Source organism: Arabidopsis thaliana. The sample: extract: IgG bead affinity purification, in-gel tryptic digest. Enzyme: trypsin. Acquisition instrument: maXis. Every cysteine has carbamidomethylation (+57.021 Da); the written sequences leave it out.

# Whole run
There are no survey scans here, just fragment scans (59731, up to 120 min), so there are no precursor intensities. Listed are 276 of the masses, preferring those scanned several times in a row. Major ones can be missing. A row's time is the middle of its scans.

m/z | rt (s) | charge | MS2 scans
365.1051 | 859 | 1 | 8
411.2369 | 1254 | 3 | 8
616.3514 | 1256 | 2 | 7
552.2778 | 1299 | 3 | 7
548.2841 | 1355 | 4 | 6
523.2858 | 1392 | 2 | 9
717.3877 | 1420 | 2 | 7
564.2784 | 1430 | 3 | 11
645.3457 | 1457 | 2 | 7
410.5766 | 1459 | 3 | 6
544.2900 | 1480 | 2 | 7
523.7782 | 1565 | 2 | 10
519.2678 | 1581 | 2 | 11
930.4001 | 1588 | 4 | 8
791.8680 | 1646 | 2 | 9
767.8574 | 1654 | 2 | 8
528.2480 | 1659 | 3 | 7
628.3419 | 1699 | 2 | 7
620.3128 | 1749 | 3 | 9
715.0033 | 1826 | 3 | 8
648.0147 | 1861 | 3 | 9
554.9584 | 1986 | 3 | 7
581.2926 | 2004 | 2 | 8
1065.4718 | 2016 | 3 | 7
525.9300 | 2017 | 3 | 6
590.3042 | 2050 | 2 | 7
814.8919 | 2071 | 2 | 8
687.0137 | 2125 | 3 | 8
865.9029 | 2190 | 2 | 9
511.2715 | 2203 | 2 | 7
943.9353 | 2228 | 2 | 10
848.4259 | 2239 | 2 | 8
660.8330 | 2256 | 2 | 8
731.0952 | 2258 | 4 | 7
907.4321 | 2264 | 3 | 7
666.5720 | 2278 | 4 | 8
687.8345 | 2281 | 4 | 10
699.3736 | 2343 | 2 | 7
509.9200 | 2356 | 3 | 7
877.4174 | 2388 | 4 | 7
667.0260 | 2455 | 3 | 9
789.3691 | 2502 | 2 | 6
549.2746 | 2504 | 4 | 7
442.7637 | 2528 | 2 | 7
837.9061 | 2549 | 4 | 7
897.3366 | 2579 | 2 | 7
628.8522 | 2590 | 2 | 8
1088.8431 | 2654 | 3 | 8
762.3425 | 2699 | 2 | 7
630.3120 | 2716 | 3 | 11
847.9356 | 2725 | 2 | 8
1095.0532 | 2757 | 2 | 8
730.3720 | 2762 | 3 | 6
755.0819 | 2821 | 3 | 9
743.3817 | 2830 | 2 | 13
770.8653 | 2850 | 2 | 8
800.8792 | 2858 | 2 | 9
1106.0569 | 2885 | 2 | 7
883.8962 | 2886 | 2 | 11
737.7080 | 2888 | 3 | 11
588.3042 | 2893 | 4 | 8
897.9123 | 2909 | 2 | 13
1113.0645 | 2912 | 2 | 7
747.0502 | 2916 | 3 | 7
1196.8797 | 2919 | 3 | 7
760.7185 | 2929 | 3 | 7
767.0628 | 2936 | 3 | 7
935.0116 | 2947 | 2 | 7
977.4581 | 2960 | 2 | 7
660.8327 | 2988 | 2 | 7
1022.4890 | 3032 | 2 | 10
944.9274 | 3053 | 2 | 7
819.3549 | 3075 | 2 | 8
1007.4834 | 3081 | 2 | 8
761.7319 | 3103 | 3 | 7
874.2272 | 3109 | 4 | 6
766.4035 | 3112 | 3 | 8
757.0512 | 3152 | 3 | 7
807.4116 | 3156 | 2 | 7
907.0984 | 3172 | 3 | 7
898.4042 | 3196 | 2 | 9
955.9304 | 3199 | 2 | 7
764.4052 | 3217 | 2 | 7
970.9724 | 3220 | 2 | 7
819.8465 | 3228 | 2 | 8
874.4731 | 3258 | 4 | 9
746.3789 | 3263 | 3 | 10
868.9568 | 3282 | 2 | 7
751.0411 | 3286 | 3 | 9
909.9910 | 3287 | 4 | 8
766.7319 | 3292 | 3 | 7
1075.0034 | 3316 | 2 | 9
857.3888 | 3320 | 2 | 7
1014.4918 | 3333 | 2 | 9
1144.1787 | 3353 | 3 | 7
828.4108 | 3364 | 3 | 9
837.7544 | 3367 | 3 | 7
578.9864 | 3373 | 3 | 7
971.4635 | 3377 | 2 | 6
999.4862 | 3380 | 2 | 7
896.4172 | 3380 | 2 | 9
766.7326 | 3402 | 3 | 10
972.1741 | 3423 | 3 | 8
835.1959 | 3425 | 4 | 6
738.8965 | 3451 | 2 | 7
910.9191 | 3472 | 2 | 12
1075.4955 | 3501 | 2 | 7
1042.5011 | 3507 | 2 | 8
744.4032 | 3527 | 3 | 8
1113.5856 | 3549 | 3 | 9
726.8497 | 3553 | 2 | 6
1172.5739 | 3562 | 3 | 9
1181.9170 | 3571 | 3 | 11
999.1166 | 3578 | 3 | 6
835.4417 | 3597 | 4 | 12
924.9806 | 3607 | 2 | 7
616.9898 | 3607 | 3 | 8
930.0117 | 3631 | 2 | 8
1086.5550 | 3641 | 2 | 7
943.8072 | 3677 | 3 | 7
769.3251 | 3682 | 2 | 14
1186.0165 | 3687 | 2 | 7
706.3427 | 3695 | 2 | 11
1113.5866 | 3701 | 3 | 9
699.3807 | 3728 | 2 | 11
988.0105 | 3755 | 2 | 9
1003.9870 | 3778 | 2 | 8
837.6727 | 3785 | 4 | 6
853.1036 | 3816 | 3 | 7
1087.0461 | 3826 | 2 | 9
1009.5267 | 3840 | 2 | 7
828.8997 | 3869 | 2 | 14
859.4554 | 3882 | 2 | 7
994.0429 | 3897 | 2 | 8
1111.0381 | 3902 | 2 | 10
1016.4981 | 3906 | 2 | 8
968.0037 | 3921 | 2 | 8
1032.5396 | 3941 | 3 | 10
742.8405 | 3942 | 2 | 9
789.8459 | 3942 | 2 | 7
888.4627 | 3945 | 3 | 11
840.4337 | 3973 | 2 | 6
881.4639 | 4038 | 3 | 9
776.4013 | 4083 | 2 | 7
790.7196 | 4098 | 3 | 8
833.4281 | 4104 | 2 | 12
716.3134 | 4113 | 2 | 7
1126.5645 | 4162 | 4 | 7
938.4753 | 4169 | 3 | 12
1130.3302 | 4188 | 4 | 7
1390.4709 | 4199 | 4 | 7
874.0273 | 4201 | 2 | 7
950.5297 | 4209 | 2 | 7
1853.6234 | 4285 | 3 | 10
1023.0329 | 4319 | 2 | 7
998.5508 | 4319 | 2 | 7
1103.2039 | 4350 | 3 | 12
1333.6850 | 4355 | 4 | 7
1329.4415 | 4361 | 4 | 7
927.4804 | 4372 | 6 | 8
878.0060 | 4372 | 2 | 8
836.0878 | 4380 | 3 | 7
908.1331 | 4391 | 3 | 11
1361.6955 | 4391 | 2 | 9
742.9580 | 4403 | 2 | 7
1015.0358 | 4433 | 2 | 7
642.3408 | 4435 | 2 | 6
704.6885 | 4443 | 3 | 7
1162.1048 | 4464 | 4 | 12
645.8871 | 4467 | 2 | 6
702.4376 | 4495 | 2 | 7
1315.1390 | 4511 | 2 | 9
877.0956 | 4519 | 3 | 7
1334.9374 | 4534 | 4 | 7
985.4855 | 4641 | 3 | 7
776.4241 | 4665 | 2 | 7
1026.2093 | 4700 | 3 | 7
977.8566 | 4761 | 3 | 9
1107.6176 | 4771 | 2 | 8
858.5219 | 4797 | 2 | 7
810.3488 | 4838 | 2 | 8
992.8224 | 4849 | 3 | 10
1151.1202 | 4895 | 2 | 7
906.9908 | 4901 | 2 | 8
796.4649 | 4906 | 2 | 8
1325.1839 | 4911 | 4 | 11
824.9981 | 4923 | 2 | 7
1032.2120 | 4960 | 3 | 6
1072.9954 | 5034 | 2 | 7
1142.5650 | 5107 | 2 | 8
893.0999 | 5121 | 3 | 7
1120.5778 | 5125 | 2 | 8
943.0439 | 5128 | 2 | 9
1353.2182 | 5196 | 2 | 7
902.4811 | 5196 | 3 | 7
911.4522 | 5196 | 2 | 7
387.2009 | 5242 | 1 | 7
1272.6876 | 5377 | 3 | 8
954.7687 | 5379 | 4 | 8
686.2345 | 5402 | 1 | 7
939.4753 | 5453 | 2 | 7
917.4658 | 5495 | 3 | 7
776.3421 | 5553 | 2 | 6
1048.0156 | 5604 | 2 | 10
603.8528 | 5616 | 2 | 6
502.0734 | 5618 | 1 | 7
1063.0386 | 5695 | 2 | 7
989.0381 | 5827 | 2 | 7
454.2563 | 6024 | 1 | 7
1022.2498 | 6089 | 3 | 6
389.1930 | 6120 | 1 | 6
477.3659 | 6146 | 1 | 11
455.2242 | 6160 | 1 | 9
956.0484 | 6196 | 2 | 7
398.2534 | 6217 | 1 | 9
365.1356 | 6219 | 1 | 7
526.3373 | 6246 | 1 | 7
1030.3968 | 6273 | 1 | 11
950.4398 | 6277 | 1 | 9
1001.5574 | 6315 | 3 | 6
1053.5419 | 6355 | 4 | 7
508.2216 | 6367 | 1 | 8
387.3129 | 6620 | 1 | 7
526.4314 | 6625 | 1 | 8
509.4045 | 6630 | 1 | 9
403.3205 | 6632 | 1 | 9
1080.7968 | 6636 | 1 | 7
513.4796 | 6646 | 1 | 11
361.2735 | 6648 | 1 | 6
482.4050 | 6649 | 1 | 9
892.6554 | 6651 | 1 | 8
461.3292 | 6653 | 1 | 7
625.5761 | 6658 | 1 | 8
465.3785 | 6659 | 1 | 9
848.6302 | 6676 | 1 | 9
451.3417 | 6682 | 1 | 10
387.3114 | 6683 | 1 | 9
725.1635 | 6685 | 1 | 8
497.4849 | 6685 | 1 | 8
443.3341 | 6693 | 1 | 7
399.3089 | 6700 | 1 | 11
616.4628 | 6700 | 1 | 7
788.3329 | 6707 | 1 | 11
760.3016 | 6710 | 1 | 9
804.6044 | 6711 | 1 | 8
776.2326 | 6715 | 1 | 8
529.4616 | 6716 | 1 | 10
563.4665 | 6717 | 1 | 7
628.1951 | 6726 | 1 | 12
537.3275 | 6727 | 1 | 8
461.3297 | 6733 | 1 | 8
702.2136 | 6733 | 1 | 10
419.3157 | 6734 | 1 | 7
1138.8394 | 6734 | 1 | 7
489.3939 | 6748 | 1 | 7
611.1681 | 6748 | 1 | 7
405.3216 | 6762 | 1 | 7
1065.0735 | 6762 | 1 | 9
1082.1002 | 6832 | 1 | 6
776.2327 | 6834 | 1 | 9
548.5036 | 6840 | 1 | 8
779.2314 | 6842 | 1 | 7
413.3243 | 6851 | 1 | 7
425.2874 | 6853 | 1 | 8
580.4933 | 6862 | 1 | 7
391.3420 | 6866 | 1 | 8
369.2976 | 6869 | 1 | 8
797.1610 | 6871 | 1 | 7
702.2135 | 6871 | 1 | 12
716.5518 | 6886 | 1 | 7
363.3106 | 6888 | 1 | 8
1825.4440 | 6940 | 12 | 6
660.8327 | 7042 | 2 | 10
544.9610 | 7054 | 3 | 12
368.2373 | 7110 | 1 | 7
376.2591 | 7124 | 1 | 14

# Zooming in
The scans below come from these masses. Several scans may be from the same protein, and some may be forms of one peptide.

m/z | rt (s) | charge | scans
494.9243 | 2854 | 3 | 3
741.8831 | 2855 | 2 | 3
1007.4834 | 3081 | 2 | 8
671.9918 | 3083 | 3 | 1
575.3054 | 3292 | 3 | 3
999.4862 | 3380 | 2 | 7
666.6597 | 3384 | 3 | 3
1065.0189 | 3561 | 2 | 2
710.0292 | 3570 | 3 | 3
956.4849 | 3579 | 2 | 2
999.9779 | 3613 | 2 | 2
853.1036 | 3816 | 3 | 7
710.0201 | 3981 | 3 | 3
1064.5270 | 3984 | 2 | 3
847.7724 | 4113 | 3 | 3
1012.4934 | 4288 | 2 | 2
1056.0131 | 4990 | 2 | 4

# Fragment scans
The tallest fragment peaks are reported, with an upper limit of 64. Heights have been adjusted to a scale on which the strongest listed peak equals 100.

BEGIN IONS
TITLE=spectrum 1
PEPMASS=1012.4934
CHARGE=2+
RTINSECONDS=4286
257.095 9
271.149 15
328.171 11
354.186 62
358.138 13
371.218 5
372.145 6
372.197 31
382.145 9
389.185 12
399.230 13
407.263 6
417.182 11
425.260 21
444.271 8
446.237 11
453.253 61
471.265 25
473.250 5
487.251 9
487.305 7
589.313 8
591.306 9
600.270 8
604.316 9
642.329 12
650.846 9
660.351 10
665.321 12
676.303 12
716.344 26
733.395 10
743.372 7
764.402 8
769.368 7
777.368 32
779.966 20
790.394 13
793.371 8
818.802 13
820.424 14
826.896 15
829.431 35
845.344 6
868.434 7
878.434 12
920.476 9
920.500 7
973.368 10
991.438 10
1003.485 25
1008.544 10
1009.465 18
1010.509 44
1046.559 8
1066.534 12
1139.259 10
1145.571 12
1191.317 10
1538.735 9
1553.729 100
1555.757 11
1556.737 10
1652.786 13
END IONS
Interpretation: (+26)-LMTVPSDSTSGSAGNWLFK - toss-up
Source protein: 26S proteasome non-ATPase regulatory subunit 2 homolog B (RPN1B, Q6XJG8), if the peptide is right
Explained peaks: 407.263: y3, 764.402: y6, 1066.534: y10, 1553.729: y15, 777.368: y15 2+, 1652.786: y16, 826.896: y16 2+, 271.149: b2, 372.197: b3, 471.265: b4, 868.434: y17-H2O 2+, 354.186: b3-H2O, 453.253: b4-H2O, 1003.485: precursor-H2O 2+

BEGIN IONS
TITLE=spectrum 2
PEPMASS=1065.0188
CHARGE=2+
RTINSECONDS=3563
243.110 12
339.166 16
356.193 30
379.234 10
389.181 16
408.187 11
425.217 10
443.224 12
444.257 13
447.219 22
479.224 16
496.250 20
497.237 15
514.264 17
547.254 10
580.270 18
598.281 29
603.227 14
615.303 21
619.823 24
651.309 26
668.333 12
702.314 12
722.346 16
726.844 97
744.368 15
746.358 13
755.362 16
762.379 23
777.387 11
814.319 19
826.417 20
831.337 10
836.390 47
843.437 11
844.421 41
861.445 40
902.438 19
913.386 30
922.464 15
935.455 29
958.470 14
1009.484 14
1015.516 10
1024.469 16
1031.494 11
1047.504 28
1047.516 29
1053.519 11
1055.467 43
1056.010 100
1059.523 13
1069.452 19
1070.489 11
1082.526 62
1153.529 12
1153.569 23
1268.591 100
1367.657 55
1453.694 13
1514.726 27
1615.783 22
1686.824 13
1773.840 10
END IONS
Interpretation: QNLSATFVN(deam)AFVNAGFGQDK - near certain
Source protein: 26S proteasome non-ATPase regulatory subunit 2 homolog B (RPN1B, Q6XJG8)
Explained peaks: 447.219: y4, 651.309: y6, 722.346: y7, 836.390: y8, 935.455: y9, 1082.526: y10, 1153.569: y11, 1268.591: y12, 1367.657: y13, 1514.726: y14, 1615.783: y15, 1686.824: y16, 1773.840: y17, 243.110: b2, 356.193: b3, 443.224: b4, 514.264: b5, 615.303: b6, 762.379: b7, 861.445: b8, 1047.516: b10, 339.166: b3-NH3, 425.217: b4-H2O, 496.250: b5-H2O, 497.237: b5-NH3, 598.281: b6-NH3, 744.368: b7-H2O, 843.437: b8-H2O, 844.421: b8-NH3, 958.470: b9-H2O, 1056.010: precursor-H2O 2+

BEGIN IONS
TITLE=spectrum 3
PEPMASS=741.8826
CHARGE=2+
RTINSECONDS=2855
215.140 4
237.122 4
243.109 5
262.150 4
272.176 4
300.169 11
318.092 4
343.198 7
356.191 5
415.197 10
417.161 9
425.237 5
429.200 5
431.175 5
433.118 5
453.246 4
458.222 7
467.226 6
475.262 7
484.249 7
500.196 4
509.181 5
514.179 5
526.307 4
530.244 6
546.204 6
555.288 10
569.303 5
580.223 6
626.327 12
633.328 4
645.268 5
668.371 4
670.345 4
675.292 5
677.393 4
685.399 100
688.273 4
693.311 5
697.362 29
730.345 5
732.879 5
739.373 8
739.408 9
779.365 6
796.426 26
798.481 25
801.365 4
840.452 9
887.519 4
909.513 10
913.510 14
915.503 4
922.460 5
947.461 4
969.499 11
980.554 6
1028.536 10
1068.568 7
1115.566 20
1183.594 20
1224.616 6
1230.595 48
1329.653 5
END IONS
Interpretation: LWDVETGLGHLDK - near certain
Source protein: 26S proteasome non-ATPase regulatory subunit 2 homolog B (RPN1B, Q6XJG8)
Explained peaks: 569.303: y5, 739.408: y7, 840.452: y8, 969.499: y9, 1068.568: y10, 1183.594: y11, 300.169: b2, 415.197: b3, 272.176: a2, 732.879: precursor-H2O 2+

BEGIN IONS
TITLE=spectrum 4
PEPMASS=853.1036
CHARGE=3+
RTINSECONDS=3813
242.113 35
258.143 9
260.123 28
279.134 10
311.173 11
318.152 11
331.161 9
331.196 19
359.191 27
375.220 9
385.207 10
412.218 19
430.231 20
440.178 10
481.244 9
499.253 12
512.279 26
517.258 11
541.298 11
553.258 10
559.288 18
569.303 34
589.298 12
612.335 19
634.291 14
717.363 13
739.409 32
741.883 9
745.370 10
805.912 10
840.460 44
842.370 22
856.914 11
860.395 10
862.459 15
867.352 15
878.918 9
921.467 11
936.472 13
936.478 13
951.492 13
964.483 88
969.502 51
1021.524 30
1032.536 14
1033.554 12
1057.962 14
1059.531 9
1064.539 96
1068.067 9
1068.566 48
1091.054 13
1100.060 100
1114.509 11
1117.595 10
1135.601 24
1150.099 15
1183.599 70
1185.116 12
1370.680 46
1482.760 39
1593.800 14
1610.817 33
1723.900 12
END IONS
Compared with scan 3, this peptide measures about 1074.54 Da heavier. The peaks in common include scan 3's y5, y7, y8, y9, y10 and y11.
Interpretation: TSAVASLGM(ox)IQLWDVETGLGHLDK - near certain
Source protein: 26S proteasome non-ATPase regulatory subunit 2 homolog B (RPN1B, Q6XJG8)
Explained peaks: 375.220: y3, 512.279: y4, 569.303: y5, 739.409: y7, 840.460: y8, 969.502: y9, 1068.566: y10, 1183.599: y11, 1482.760: y13, 741.883: y13 2+, 1610.817: y14, 805.912: y14 2+, 1723.900: y15, 862.459: y15 2+, 964.483: y17 2+, 1064.539: y19 2+, 1100.060: y20 2+, 1185.116: y22 2+, 260.123: b3, 359.191: b4, 430.231: b5, 517.258: b6, 951.492: y9-H2O, 1593.800: y14-NH3, 1032.536: y19-CH4SO 2+, 1068.067: y20-CH4SO 2+, 1091.054: y20-H2O 2+, 242.113: b3-H2O, 412.218: b5-H2O, 499.253: b6-H2O, 612.335: b7-H2O, 331.196: a4, 258.143: int SAV

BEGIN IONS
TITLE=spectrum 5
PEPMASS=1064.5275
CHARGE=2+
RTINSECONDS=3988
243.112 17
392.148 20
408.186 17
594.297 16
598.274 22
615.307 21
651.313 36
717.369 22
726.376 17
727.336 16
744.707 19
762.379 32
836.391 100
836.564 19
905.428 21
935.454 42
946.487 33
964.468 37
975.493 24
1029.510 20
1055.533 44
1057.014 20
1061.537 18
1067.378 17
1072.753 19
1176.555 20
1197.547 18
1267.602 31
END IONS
Relative to scan 2, this peptide measures about 0.98 Da lighter. The peaks in common include scan 2's b2, b6, b7, y6, y8 and y9. Shifted by that mass: that scan's y12 to 1267.602.
Interpretation: QNLSATFVNAFVNAGFGQDK - very likely
Source protein: 26S proteasome non-ATPase regulatory subunit 2 homolog B (RPN1B, Q6XJG8)
Explained peaks: 594.297: y5, 651.313: y6, 836.391: y8, 935.454: y9, 1267.602: y12, 243.112: b2, 615.307: b6, 762.379: b7, 975.493: b9, 598.274: b6-NH3, 1029.510: b10-NH3, 1176.555: b11-NH3, 1055.533: precursor-H2O 2+

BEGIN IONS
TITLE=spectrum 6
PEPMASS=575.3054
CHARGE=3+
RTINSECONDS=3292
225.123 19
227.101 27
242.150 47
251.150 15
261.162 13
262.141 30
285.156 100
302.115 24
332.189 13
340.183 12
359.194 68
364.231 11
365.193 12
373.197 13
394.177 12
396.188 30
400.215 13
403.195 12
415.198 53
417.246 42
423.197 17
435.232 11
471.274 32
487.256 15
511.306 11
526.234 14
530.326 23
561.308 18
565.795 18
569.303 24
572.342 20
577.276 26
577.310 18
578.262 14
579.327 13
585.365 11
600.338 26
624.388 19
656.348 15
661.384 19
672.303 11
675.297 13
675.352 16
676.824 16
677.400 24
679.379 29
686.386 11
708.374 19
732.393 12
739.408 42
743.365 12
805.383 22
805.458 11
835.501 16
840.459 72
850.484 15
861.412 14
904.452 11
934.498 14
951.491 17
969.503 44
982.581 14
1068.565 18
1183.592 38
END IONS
Against scan 3, the neutral mass is about 241.14 Da heavier. Recurring here: scan 3's y5, y7, y8, y9, y10 and y11. Moved by the same mass: scan 3's b3 to 656.348 (b5 here).
Interpretation: IQLWDVETGLGHLDK - near certain
Source protein: 26S proteasome non-ATPase regulatory subunit 2 homolog B (RPN1B, Q6XJG8)
Explained peaks: 262.141: y2, 569.303: y5, 285.156: y5 2+, 739.408: y7, 840.459: y8, 969.503: y9, 1068.565: y10, 1183.592: y11, 242.150: b2, 656.348: b5, 675.352: b12 2+, 951.491: y9-H2O, 676.824: y12-NH3 2+, 225.123: b2-NH3, 365.193: int GLGH, 415.198: int LWD, 423.197: int GHLD

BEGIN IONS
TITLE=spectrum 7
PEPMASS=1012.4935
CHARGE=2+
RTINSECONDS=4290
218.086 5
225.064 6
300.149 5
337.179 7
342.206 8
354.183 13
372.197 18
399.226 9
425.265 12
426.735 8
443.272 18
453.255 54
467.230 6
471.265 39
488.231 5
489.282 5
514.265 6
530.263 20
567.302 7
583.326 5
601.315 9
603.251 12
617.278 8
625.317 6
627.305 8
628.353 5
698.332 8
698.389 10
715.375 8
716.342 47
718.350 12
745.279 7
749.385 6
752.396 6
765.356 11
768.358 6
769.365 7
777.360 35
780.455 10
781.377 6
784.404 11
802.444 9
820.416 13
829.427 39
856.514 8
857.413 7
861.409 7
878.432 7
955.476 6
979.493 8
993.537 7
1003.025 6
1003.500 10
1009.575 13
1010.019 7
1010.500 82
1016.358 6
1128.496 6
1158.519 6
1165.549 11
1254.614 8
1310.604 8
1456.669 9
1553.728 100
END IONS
Interpretation: (+26)-LMTVPSDSTSGSAGNWLFK - toss-up
Source protein: 26S proteasome non-ATPase regulatory subunit 2 homolog B (RPN1B, Q6XJG8), if the peptide is right
Explained peaks: 979.493: y9, 1254.614: y12, 1456.669: y14, 1553.728: y15, 777.360: y15 2+, 372.197: b3, 471.265: b4, 857.413: b8, 768.358: y15-H2O 2+, 354.183: b3-H2O, 453.255: b4-H2O, 443.272: a4, 1003.500: precursor-H2O 2+

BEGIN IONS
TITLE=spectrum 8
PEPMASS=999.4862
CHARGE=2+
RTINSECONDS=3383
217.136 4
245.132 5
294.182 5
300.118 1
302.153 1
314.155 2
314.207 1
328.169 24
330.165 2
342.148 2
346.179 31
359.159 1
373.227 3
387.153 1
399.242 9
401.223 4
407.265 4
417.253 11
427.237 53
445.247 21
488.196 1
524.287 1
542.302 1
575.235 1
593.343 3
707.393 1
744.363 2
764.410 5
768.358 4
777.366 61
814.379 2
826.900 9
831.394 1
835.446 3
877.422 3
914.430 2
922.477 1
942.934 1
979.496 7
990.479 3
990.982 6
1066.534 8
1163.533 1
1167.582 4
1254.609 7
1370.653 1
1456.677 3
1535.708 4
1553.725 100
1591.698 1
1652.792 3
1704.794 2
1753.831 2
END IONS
Interpretation: LMTVPSDSTSGSAGNWLFK - near certain
Source protein: 26S proteasome non-ATPase regulatory subunit 2 homolog B (RPN1B, Q6XJG8)
Explained peaks: 294.182: y2, 407.265: y3, 593.343: y4, 707.393: y5, 764.410: y6, 835.446: y7, 922.477: y8, 979.496: y9, 1066.534: y10, 1167.582: y11, 1254.609: y12, 1456.677: y14, 1553.725: y15, 777.366: y15 2+, 1652.792: y16, 826.900: y16 2+, 1753.831: y17, 877.422: y17 2+, 942.934: y18 2+, 245.132: b2, 346.179: b3, 445.247: b4, 542.302: b5, 744.363: b7, 831.394: b8, 1163.533: b12, 1591.698: b16, 1704.794: b17, 1535.708: y15-H2O, 768.358: y15-H2O 2+, 328.169: b3-H2O, 427.237: b4-H2O, 524.287: b5-H2O, 914.430: b9-H2O, 217.136: a2, 417.253: a4, 990.479: precursor-H2O 2+, 990.982: precursor-NH3 2+, 300.118: int PSD, 387.153: int PSDS, 488.196: int PSDST, 575.235: int PSDSTS

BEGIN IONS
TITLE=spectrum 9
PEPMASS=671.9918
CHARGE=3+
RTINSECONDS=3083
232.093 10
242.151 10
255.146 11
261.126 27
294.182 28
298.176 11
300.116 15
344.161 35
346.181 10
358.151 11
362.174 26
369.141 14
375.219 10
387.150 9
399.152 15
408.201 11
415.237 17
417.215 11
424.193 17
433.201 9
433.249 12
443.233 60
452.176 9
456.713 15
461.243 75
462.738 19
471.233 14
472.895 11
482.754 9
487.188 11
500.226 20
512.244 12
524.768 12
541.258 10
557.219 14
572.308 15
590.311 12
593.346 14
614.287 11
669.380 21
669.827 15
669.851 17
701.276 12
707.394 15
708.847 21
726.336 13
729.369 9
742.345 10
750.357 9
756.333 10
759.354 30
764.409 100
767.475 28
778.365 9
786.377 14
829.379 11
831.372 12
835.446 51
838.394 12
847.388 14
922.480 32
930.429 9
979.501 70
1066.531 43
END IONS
Compared with scan 8, this peptide measures about 16.00 Da heavier. Shared peaks include that scan's y2, y4, y5, y6, y7, y8, y9 and y10. Moved by the same mass: that scan's b2 to 261.126, b3 to 362.174, b4 to 461.243, b8 to 847.388.
Interpretation: LM(ox)TVPSDSTSGSAGNWLFK - near certain
Source protein: 26S proteasome non-ATPase regulatory subunit 2 homolog B (RPN1B, Q6XJG8)
Explained peaks: 294.182: y2, 593.346: y4, 707.394: y5, 764.409: y6, 835.446: y7, 922.480: y8, 979.501: y9, 1066.531: y10, 261.126: b2, 362.174: b3, 461.243: b4, 847.388: b8, 524.768: y10-H2O 2+, 298.176: b3-CH4SO, 344.161: b3-H2O, 443.233: b4-H2O, 742.345: b7-H2O, 829.379: b8-H2O, 930.429: b9-H2O, 433.249: a4, 232.093: int SGS, 300.116: int PSD, 358.151: int GNW, 387.150: int PSDS, 471.233: int GNWL

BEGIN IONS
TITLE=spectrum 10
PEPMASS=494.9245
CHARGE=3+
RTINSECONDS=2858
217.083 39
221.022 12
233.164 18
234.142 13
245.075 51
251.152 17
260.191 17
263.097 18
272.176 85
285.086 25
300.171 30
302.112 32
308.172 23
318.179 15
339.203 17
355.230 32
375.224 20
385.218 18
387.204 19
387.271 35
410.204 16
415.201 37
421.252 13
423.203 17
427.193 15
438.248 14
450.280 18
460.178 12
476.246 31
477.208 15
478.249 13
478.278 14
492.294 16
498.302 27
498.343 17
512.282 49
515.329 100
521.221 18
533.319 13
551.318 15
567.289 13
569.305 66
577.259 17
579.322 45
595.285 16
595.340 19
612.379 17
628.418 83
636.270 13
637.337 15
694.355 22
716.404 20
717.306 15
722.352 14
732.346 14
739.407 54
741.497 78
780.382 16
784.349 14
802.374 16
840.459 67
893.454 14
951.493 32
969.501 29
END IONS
Same neutral mass as scan 3, at another charge and at about the same time. The peaks in common include scan 3's b2, b3, y5, y7, y8 and y9.
Interpretation: LWDVETGLGHLDK - near certain
Source protein: 26S proteasome non-ATPase regulatory subunit 2 homolog B (RPN1B, Q6XJG8)
Explained peaks: 375.224: y3, 512.282: y4, 569.305: y5, 739.407: y7, 840.459: y8, 969.501: y9, 300.171: b2, 415.201: b3, 951.493: y9-H2O, 476.246: y9-H2O 2+, 272.176: a2, 387.204: a3, 308.172: int LGH

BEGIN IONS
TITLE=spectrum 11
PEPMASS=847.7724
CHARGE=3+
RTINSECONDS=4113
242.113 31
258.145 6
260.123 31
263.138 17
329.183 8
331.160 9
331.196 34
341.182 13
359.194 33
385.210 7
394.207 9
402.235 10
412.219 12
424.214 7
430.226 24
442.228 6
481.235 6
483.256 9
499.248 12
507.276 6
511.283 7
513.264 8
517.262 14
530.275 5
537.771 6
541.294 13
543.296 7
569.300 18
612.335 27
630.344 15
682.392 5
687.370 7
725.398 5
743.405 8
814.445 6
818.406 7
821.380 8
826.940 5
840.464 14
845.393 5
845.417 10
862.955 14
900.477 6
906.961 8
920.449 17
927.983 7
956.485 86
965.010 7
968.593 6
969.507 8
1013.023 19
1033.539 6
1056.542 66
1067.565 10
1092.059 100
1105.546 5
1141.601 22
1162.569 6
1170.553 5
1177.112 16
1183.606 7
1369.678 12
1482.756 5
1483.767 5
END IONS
Compared with scan 4, the neutral mass is about 15.99 Da lighter. The peaks in common include scan 4's b4, b5, b6, y5, y8, y9, y11 and y13. Shifted by that mass, divided by the ion's charge: that scan's y17 2+ to 956.485, y19 2+ to 1056.542, y20 2+ to 1092.059, y22 2+ to 1177.112.
Interpretation: TSAVASLGMIQLWDVETGLGHLDK - near certain
Source protein: 26S proteasome non-ATPase regulatory subunit 2 homolog B (RPN1B, Q6XJG8)
Explained peaks: 569.300: y5, 682.392: y6, 840.464: y8, 969.507: y9, 1183.606: y11, 1369.678: y12, 1482.756: y13, 927.983: y16 2+, 956.485: y17 2+, 1013.023: y18 2+, 1056.542: y19 2+, 1092.059: y20 2+, 1141.601: y21 2+, 1177.112: y22 2+, 260.123: b3, 359.194: b4, 430.226: b5, 517.262: b6, 630.344: b7, 687.370: b8, 818.406: b9, 242.113: b3-H2O, 341.182: b4-H2O, 412.219: b5-H2O, 499.248: b6-H2O, 612.335: b7-H2O, 331.196: a4, 402.235: a5, 258.145: int SAV, 329.183: int SAVA, 1483.767: y13 isotope

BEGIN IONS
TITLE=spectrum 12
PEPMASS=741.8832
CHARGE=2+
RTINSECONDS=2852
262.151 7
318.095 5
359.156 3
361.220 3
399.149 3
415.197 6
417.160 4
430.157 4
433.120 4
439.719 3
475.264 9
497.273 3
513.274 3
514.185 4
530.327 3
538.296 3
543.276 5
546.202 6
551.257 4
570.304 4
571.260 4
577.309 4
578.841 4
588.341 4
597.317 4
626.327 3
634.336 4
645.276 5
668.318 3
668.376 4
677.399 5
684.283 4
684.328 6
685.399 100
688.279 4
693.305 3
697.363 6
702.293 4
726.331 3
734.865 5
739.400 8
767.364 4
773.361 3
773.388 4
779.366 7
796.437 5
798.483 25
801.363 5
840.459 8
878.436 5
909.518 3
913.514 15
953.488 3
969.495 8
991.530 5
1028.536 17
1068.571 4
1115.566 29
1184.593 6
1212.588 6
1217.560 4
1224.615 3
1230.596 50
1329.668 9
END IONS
Same neutral mass as scan 10, at another charge and at about the same time. Recurring here: scan 10's b3, y7, y8 and y9.
Interpretation: LWDVETGLGHLDK - likely
Source protein: 26S proteasome non-ATPase regulatory subunit 2 homolog B (RPN1B, Q6XJG8), if the peptide is right
Explained peaks: 739.400: y7, 840.459: y8, 969.495: y9, 1068.571: y10, 415.197: b3, 801.363: b7, 953.488: b9-H2O

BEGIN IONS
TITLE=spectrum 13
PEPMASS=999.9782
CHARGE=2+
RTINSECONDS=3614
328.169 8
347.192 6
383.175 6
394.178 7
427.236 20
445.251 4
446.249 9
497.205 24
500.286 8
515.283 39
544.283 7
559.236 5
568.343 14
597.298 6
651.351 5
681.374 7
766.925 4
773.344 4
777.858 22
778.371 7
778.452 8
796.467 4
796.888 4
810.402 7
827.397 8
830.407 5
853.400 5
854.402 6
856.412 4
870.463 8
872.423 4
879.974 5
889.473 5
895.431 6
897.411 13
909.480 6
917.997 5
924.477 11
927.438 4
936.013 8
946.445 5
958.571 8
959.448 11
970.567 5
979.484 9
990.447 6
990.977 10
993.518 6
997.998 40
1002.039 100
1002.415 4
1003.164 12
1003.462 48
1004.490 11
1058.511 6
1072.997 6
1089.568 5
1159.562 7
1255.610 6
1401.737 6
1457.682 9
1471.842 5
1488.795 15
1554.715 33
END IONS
Interpretation: LMTVPSDSTSGSAGN(deam)WLFK - toss-up
Source protein: 26S proteasome non-ATPase regulatory subunit 2 homolog B (RPN1B, Q6XJG8), if the peptide is right
Explained peaks: 1255.610: y12, 1457.682: y14, 1554.715: y15, 777.858: y15 2+, 827.397: y16 2+, 445.251: b4, 328.169: b3-H2O, 427.236: b4-H2O, 990.977: precursor-H2O 2+

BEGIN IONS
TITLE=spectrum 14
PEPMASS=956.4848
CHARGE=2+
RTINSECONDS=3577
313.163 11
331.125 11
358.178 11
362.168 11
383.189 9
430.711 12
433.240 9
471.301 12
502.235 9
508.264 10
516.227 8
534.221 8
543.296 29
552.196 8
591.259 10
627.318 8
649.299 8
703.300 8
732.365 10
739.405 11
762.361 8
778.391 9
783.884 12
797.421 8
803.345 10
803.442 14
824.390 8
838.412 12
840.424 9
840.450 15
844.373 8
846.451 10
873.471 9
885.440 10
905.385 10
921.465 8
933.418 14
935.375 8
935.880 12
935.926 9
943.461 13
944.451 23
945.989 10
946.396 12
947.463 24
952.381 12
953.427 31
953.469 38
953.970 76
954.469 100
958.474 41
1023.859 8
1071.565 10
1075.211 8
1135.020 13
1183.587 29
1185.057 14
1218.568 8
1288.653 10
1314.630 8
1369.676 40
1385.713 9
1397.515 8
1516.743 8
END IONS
Compared with scan 6, the neutral mass is about 188.06 Da heavier. Shared peaks include that scan's y7, y8 and y11.
Interpretation: GMIQLWDVETGLGHLDK - likely
Source protein: 26S proteasome non-ATPase regulatory subunit 2 homolog B (RPN1B, Q6XJG8), if the peptide is right
Explained peaks: 739.405: y7, 840.450: y8, 1183.587: y11, 1369.676: y12, 543.296: b5, 943.461: b8, 947.463: precursor-H2O 2+

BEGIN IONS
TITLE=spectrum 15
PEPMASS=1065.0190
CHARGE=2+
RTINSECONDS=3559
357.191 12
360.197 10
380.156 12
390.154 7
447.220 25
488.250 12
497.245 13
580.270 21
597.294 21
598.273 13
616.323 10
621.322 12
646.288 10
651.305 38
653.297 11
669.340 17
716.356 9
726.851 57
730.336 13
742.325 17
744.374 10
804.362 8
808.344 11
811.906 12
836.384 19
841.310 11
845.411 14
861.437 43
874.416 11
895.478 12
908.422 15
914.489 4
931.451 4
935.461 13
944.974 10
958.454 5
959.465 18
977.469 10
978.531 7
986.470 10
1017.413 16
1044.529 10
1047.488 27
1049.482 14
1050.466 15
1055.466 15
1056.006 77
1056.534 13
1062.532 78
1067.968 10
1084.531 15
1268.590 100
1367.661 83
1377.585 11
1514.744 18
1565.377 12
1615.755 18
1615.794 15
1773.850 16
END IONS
The same precursor as scan 2 and at about the same time. The peaks in common include scan 2's y6, y8, y9, y12, y13, y14, y15 and y17.
Interpretation: QNLSATFVN(deam)AFVNAGFGQDK - very likely
Source protein: 26S proteasome non-ATPase regulatory subunit 2 homolog B (RPN1B, Q6XJG8)
Explained peaks: 447.220: y4, 651.305: y6, 836.384: y8, 935.461: y9, 1268.590: y12, 1367.661: y13, 1514.744: y14, 1615.794: y15, 1773.850: y17, 861.437: b8, 497.245: b5-NH3, 597.294: b6-H2O, 598.273: b6-NH3, 744.374: b7-H2O, 958.454: b9-H2O, 959.465: b9-NH3, 1056.006: precursor-H2O 2+

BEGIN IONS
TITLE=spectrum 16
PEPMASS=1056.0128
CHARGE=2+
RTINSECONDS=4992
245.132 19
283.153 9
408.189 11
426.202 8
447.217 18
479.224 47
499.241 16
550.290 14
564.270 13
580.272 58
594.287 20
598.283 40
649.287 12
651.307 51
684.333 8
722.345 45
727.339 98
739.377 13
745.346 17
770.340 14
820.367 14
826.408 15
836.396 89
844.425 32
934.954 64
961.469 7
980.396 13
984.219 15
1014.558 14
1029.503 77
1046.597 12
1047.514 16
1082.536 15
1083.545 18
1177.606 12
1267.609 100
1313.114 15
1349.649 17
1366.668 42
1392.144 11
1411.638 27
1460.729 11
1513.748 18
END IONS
Against scan 5, the neutral mass is about 17.03 Da lighter. Recurring here: scan 5's y5, y6, y8 and y12. Moved by the same mass: scan 5's b6 to 598.283, b7 to 745.346.
Interpretation: (pyro)-QNLSATFVNAFVNAGFGQDK - near certain
Source protein: 26S proteasome non-ATPase regulatory subunit 2 homolog B (RPN1B, Q6XJG8)
Explained peaks: 447.217: y4, 594.287: y5, 651.307: y6, 722.345: y7, 836.396: y8, 1082.536: y10, 1267.609: y12, 1366.668: y13, 1513.748: y14, 426.202: b4, 598.283: b6, 745.346: b7, 844.425: b8, 1029.503: b10, 1460.729: b14, 1349.649: y13-NH3, 934.954: y18-NH3 2+, 408.189: b4-H2O, 479.224: b5-H2O, 580.272: b6-H2O, 727.339: b7-H2O, 826.408: b8-H2O, 1047.514: precursor-NH3 2+, 1083.545: y10 isotope

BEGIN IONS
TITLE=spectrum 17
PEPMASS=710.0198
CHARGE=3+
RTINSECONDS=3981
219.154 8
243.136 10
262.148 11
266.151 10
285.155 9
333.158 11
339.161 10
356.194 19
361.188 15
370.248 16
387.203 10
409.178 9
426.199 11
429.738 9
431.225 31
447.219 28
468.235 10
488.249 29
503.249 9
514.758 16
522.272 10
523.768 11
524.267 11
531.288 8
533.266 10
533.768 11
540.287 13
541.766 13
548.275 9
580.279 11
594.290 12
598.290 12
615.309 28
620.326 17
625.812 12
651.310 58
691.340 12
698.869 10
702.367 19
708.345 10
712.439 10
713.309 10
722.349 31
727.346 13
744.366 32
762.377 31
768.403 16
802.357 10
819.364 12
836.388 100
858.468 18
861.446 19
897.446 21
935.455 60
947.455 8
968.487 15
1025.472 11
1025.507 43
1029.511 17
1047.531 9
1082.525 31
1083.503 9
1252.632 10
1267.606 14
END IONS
Same neutral mass as scan 5, at another charge and at about the same time. Shared peaks include that scan's b6, b7, y5, y6, y8, y9 and y12.
Interpretation: QNLSATFVNAFVNAGFGQDK - near certain
Source protein: 26S proteasome non-ATPase regulatory subunit 2 homolog B (RPN1B, Q6XJG8)
Explained peaks: 447.219: y4, 594.290: y5, 651.310: y6, 722.349: y7, 836.388: y8, 935.455: y9, 468.235: y9 2+, 1082.525: y10, 541.766: y10 2+, 1267.606: y12, 356.194: b3, 615.309: b6, 762.377: b7, 861.446: b8, 819.364: y8-NH3, 426.199: b4-NH3, 744.366: b7-H2O, 285.155: int VNA, 333.158: int NAF, 361.188: int FVN

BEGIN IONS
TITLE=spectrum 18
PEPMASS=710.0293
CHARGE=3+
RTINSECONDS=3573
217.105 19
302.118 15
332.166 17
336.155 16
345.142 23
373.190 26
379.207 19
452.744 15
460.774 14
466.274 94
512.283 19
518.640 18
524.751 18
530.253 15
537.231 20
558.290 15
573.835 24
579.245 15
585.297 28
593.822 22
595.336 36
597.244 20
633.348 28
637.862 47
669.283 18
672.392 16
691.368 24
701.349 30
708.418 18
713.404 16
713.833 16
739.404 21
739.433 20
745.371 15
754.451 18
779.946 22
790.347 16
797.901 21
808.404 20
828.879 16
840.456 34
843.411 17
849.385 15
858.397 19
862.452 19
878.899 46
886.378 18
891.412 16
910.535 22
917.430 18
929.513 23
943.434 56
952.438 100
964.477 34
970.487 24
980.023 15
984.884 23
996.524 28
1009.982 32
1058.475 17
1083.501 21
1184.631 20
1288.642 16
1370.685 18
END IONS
Compared with scan 4, this peptide measures about 429.22 Da lighter. Shared peaks include that scan's y4, y7, y8, y15 2+ and y17 2+.
Interpretation: SLGM(ox)IQLWDVETGLGHLDK - toss-up
Source protein: 26S proteasome non-ATPase regulatory subunit 2 homolog B (RPN1B, Q6XJG8), if the peptide is right
Explained peaks: 512.283: y4, 739.404: y7, 840.456: y8, 862.452: y15 2+, 964.477: y17 2+, 1288.642: b11

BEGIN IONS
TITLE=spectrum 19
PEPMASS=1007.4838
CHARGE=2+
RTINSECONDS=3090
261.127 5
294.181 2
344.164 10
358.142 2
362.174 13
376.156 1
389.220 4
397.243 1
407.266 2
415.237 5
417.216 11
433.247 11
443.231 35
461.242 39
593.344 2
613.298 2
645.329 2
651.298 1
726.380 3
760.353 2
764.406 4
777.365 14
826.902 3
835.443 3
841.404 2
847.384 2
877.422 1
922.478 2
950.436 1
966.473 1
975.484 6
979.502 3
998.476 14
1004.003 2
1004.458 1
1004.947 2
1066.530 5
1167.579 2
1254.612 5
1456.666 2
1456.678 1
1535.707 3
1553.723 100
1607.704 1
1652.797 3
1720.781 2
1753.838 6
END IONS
Same neutral mass as scan 9, at another charge and at about the same time. Shared peaks include that scan's b8, y2, y4, y6, y7, y8, y9 and y10.
Interpretation: LM(ox)TVPSDSTSGSAGNWLFK - near certain
Source protein: 26S proteasome non-ATPase regulatory subunit 2 homolog B (RPN1B, Q6XJG8)
Explained peaks: 294.181: y2, 407.266: y3, 593.344: y4, 764.406: y6, 835.443: y7, 922.478: y8, 979.502: y9, 1066.530: y10, 1167.579: y11, 1254.612: y12, 1456.666: y14, 1553.723: y15, 777.365: y15 2+, 1652.797: y16, 826.902: y16 2+, 1753.838: y17, 877.422: y17 2+, 261.127: b2, 362.174: b3, 461.242: b4, 645.329: b6, 760.353: b7, 847.384: b8, 1607.704: b16, 1720.781: b17, 1535.707: y15-H2O, 344.164: b3-H2O, 397.243: b4-CH4SO, 443.231: b4-H2O, 433.247: a4, 975.484: precursor-CH4SO 2+, 998.476: precursor-H2O 2+

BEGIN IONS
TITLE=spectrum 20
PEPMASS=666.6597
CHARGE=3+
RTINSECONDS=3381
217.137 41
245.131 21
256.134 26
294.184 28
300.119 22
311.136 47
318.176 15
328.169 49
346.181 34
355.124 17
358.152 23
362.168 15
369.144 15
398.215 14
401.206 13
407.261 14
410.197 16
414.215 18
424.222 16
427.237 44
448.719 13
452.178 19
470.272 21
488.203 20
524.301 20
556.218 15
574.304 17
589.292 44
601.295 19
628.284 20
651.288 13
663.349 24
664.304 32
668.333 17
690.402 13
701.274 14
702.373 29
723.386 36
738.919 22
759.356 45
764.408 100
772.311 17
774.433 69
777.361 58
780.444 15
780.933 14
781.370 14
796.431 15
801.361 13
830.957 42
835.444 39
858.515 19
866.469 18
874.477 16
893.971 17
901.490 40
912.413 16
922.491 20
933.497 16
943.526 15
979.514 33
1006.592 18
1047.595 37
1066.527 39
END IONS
Same neutral mass as scan 8, in a different charge state and at about the same time. Recurring here: that scan's y2, y3, y6, y7, y8, y9, y10 and y15 2+.
Interpretation: LMTVPSDSTSGSAGNWLFK - near certain
Source protein: 26S proteasome non-ATPase regulatory subunit 2 homolog B (RPN1B, Q6XJG8)
Explained peaks: 294.184: y2, 407.261: y3, 764.408: y6, 835.444: y7, 922.491: y8, 979.514: y9, 1066.527: y10, 777.361: y15 2+, 245.131: b2, 346.181: b3, 328.169: b3-H2O, 427.237: b4-H2O, 217.137: a2, 300.119: int PSD, 358.152: int GNW, 414.215: int NWL

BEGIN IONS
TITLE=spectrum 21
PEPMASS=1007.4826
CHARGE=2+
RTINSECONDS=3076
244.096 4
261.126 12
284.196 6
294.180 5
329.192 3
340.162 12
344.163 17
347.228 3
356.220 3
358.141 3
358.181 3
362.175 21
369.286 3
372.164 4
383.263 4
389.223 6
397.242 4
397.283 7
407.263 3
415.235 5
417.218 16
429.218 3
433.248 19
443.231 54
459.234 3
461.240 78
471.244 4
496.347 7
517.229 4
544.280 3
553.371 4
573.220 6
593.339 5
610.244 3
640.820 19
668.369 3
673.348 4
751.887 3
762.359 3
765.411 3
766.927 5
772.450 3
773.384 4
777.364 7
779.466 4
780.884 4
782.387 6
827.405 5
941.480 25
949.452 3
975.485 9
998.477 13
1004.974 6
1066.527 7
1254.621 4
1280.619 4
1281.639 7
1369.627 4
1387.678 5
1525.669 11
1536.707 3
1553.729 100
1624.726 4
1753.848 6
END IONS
Same precursor as scan 19 and at about the same time. Shared peaks include scan 19's y2, y3, y4, y10, y12, y15, y15 2+ and y17.
Interpretation: LM(ox)TVPSDSTSGSAGNWLFK - near certain
Source protein: 26S proteasome non-ATPase regulatory subunit 2 homolog B (RPN1B, Q6XJG8)
Explained peaks: 294.180: y2, 407.263: y3, 593.339: y4, 1066.527: y10, 1254.621: y12, 1369.627: y13, 1553.729: y15, 777.364: y15 2+, 1753.848: y17, 261.126: b2, 362.175: b3, 461.240: b4, 1536.707: y15-NH3, 344.163: b3-H2O, 397.242: b4-CH4SO, 443.231: b4-H2O, 433.248: a4, 975.485: precursor-CH4SO 2+, 998.477: precursor-H2O 2+

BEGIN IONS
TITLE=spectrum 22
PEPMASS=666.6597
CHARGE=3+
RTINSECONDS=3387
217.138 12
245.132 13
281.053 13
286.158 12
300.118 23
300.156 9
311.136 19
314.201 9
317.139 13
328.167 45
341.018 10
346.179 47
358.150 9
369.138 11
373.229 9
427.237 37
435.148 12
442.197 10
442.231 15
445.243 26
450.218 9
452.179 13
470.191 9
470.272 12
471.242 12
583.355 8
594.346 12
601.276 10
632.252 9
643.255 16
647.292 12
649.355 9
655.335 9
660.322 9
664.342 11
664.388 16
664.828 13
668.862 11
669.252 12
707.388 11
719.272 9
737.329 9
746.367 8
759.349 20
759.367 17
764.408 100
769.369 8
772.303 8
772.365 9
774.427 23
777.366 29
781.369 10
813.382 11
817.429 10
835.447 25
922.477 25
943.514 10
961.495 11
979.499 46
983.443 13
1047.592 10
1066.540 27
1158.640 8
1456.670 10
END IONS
Same precursor as scan 20 and at about the same time. Recurring here: scan 20's b2, b3, y6, y7, y8, y9, y10 and y15 2+.
Interpretation: LMTVPSDSTSGSAGNWLFK - near certain
Source protein: 26S proteasome non-ATPase regulatory subunit 2 homolog B (RPN1B, Q6XJG8)
Explained peaks: 707.388: y5, 764.408: y6, 835.447: y7, 922.477: y8, 979.499: y9, 1066.540: y10, 1456.670: y14, 777.366: y15 2+, 245.132: b2, 346.179: b3, 445.243: b4, 961.495: y9-H2O, 328.167: b3-H2O, 427.237: b4-H2O, 813.382: b8-H2O, 217.138: a2, 300.118: int PSD, 358.150: int GNW

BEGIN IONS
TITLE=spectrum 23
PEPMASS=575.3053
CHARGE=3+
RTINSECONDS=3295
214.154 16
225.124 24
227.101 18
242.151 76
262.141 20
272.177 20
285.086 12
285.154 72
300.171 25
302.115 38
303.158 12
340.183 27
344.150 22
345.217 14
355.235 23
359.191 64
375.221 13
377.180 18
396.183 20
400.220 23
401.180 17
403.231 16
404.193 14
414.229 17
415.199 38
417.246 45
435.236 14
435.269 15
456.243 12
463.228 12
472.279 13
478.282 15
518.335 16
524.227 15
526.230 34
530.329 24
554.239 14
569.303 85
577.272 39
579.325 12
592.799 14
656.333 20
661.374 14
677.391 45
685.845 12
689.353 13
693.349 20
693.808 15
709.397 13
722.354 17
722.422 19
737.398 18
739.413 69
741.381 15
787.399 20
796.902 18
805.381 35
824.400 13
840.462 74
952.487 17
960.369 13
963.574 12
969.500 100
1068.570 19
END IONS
Same precursor as scan 6 and at about the same time. Recurring here: scan 6's b5, y2, y5, y5 2+, y7, y8, y9 and y10.
Interpretation: IQLWDVETGLGHLDK - near certain
Source protein: 26S proteasome non-ATPase regulatory subunit 2 homolog B (RPN1B, Q6XJG8)
Explained peaks: 262.141: y2, 375.221: y3, 569.303: y5, 285.154: y5 2+, 739.413: y7, 840.462: y8, 969.500: y9, 1068.570: y10, 242.151: b2, 355.235: b3, 656.333: b5, 952.487: y9-NH3, 796.902: y14-H2O 2+, 225.124: b2-NH3, 737.398: b6-H2O, 214.154: a2, 272.177: int LW-CO, 300.171: int LW, 302.115: int WD, 401.180: int WDV, 415.199: int LWD

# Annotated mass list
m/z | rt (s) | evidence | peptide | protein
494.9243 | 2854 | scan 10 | LWDVETGLGHLDK | RPN1B
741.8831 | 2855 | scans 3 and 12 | LWDVETGLGHLDK | RPN1B
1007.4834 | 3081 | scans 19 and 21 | LM(ox)TVPSDSTSGSAGNWLFK | RPN1B
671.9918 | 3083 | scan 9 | LM(ox)TVPSDSTSGSAGNWLFK | RPN1B
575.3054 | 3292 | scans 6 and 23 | IQLWDVETGLGHLDK | RPN1B
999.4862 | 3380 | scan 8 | LMTVPSDSTSGSAGNWLFK | RPN1B
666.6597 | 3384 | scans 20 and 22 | LMTVPSDSTSGSAGNWLFK | RPN1B
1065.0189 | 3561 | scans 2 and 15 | QNLSATFVN(deam)AFVNAGFGQDK | RPN1B
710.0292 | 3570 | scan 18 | SLGM(ox)IQLWDVETGLGHLDK (uncertain) | RPN1B, if the peptide is right
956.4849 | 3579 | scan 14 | GMIQLWDVETGLGHLDK (uncertain) | RPN1B, if the peptide is right
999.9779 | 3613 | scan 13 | LMTVPSDSTSGSAGN(deam)WLFK (only a guess) | RPN1B, if the peptide is right
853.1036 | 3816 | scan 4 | TSAVASLGM(ox)IQLWDVETGLGHLDK | RPN1B
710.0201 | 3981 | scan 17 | QNLSATFVNAFVNAGFGQDK | RPN1B
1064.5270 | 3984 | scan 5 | QNLSATFVNAFVNAGFGQDK | RPN1B
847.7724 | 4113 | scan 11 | TSAVASLGMIQLWDVETGLGHLDK | RPN1B
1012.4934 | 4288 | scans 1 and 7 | (+26)-LMTVPSDSTSGSAGNWLFK (only a guess) | RPN1B, if the peptide is right
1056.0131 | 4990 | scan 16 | (pyro)-QNLSATFVNAFVNAGFGQDK | RPN1B

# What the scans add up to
- Scans 2, 3, 4, 5, 6, 8, 9, 10, 11, 15, 16, 17, 19, 20, 21, 22 and 23: 5 peptides of 26S proteasome non-ATPase regulatory subunit 2 homolog B (RPN1B, Q6XJG8). These scans cover residues 368-406 and 413-436 of its 891 residues. Scans 1, 7, 12, 13, 14 and 18 may belong here too.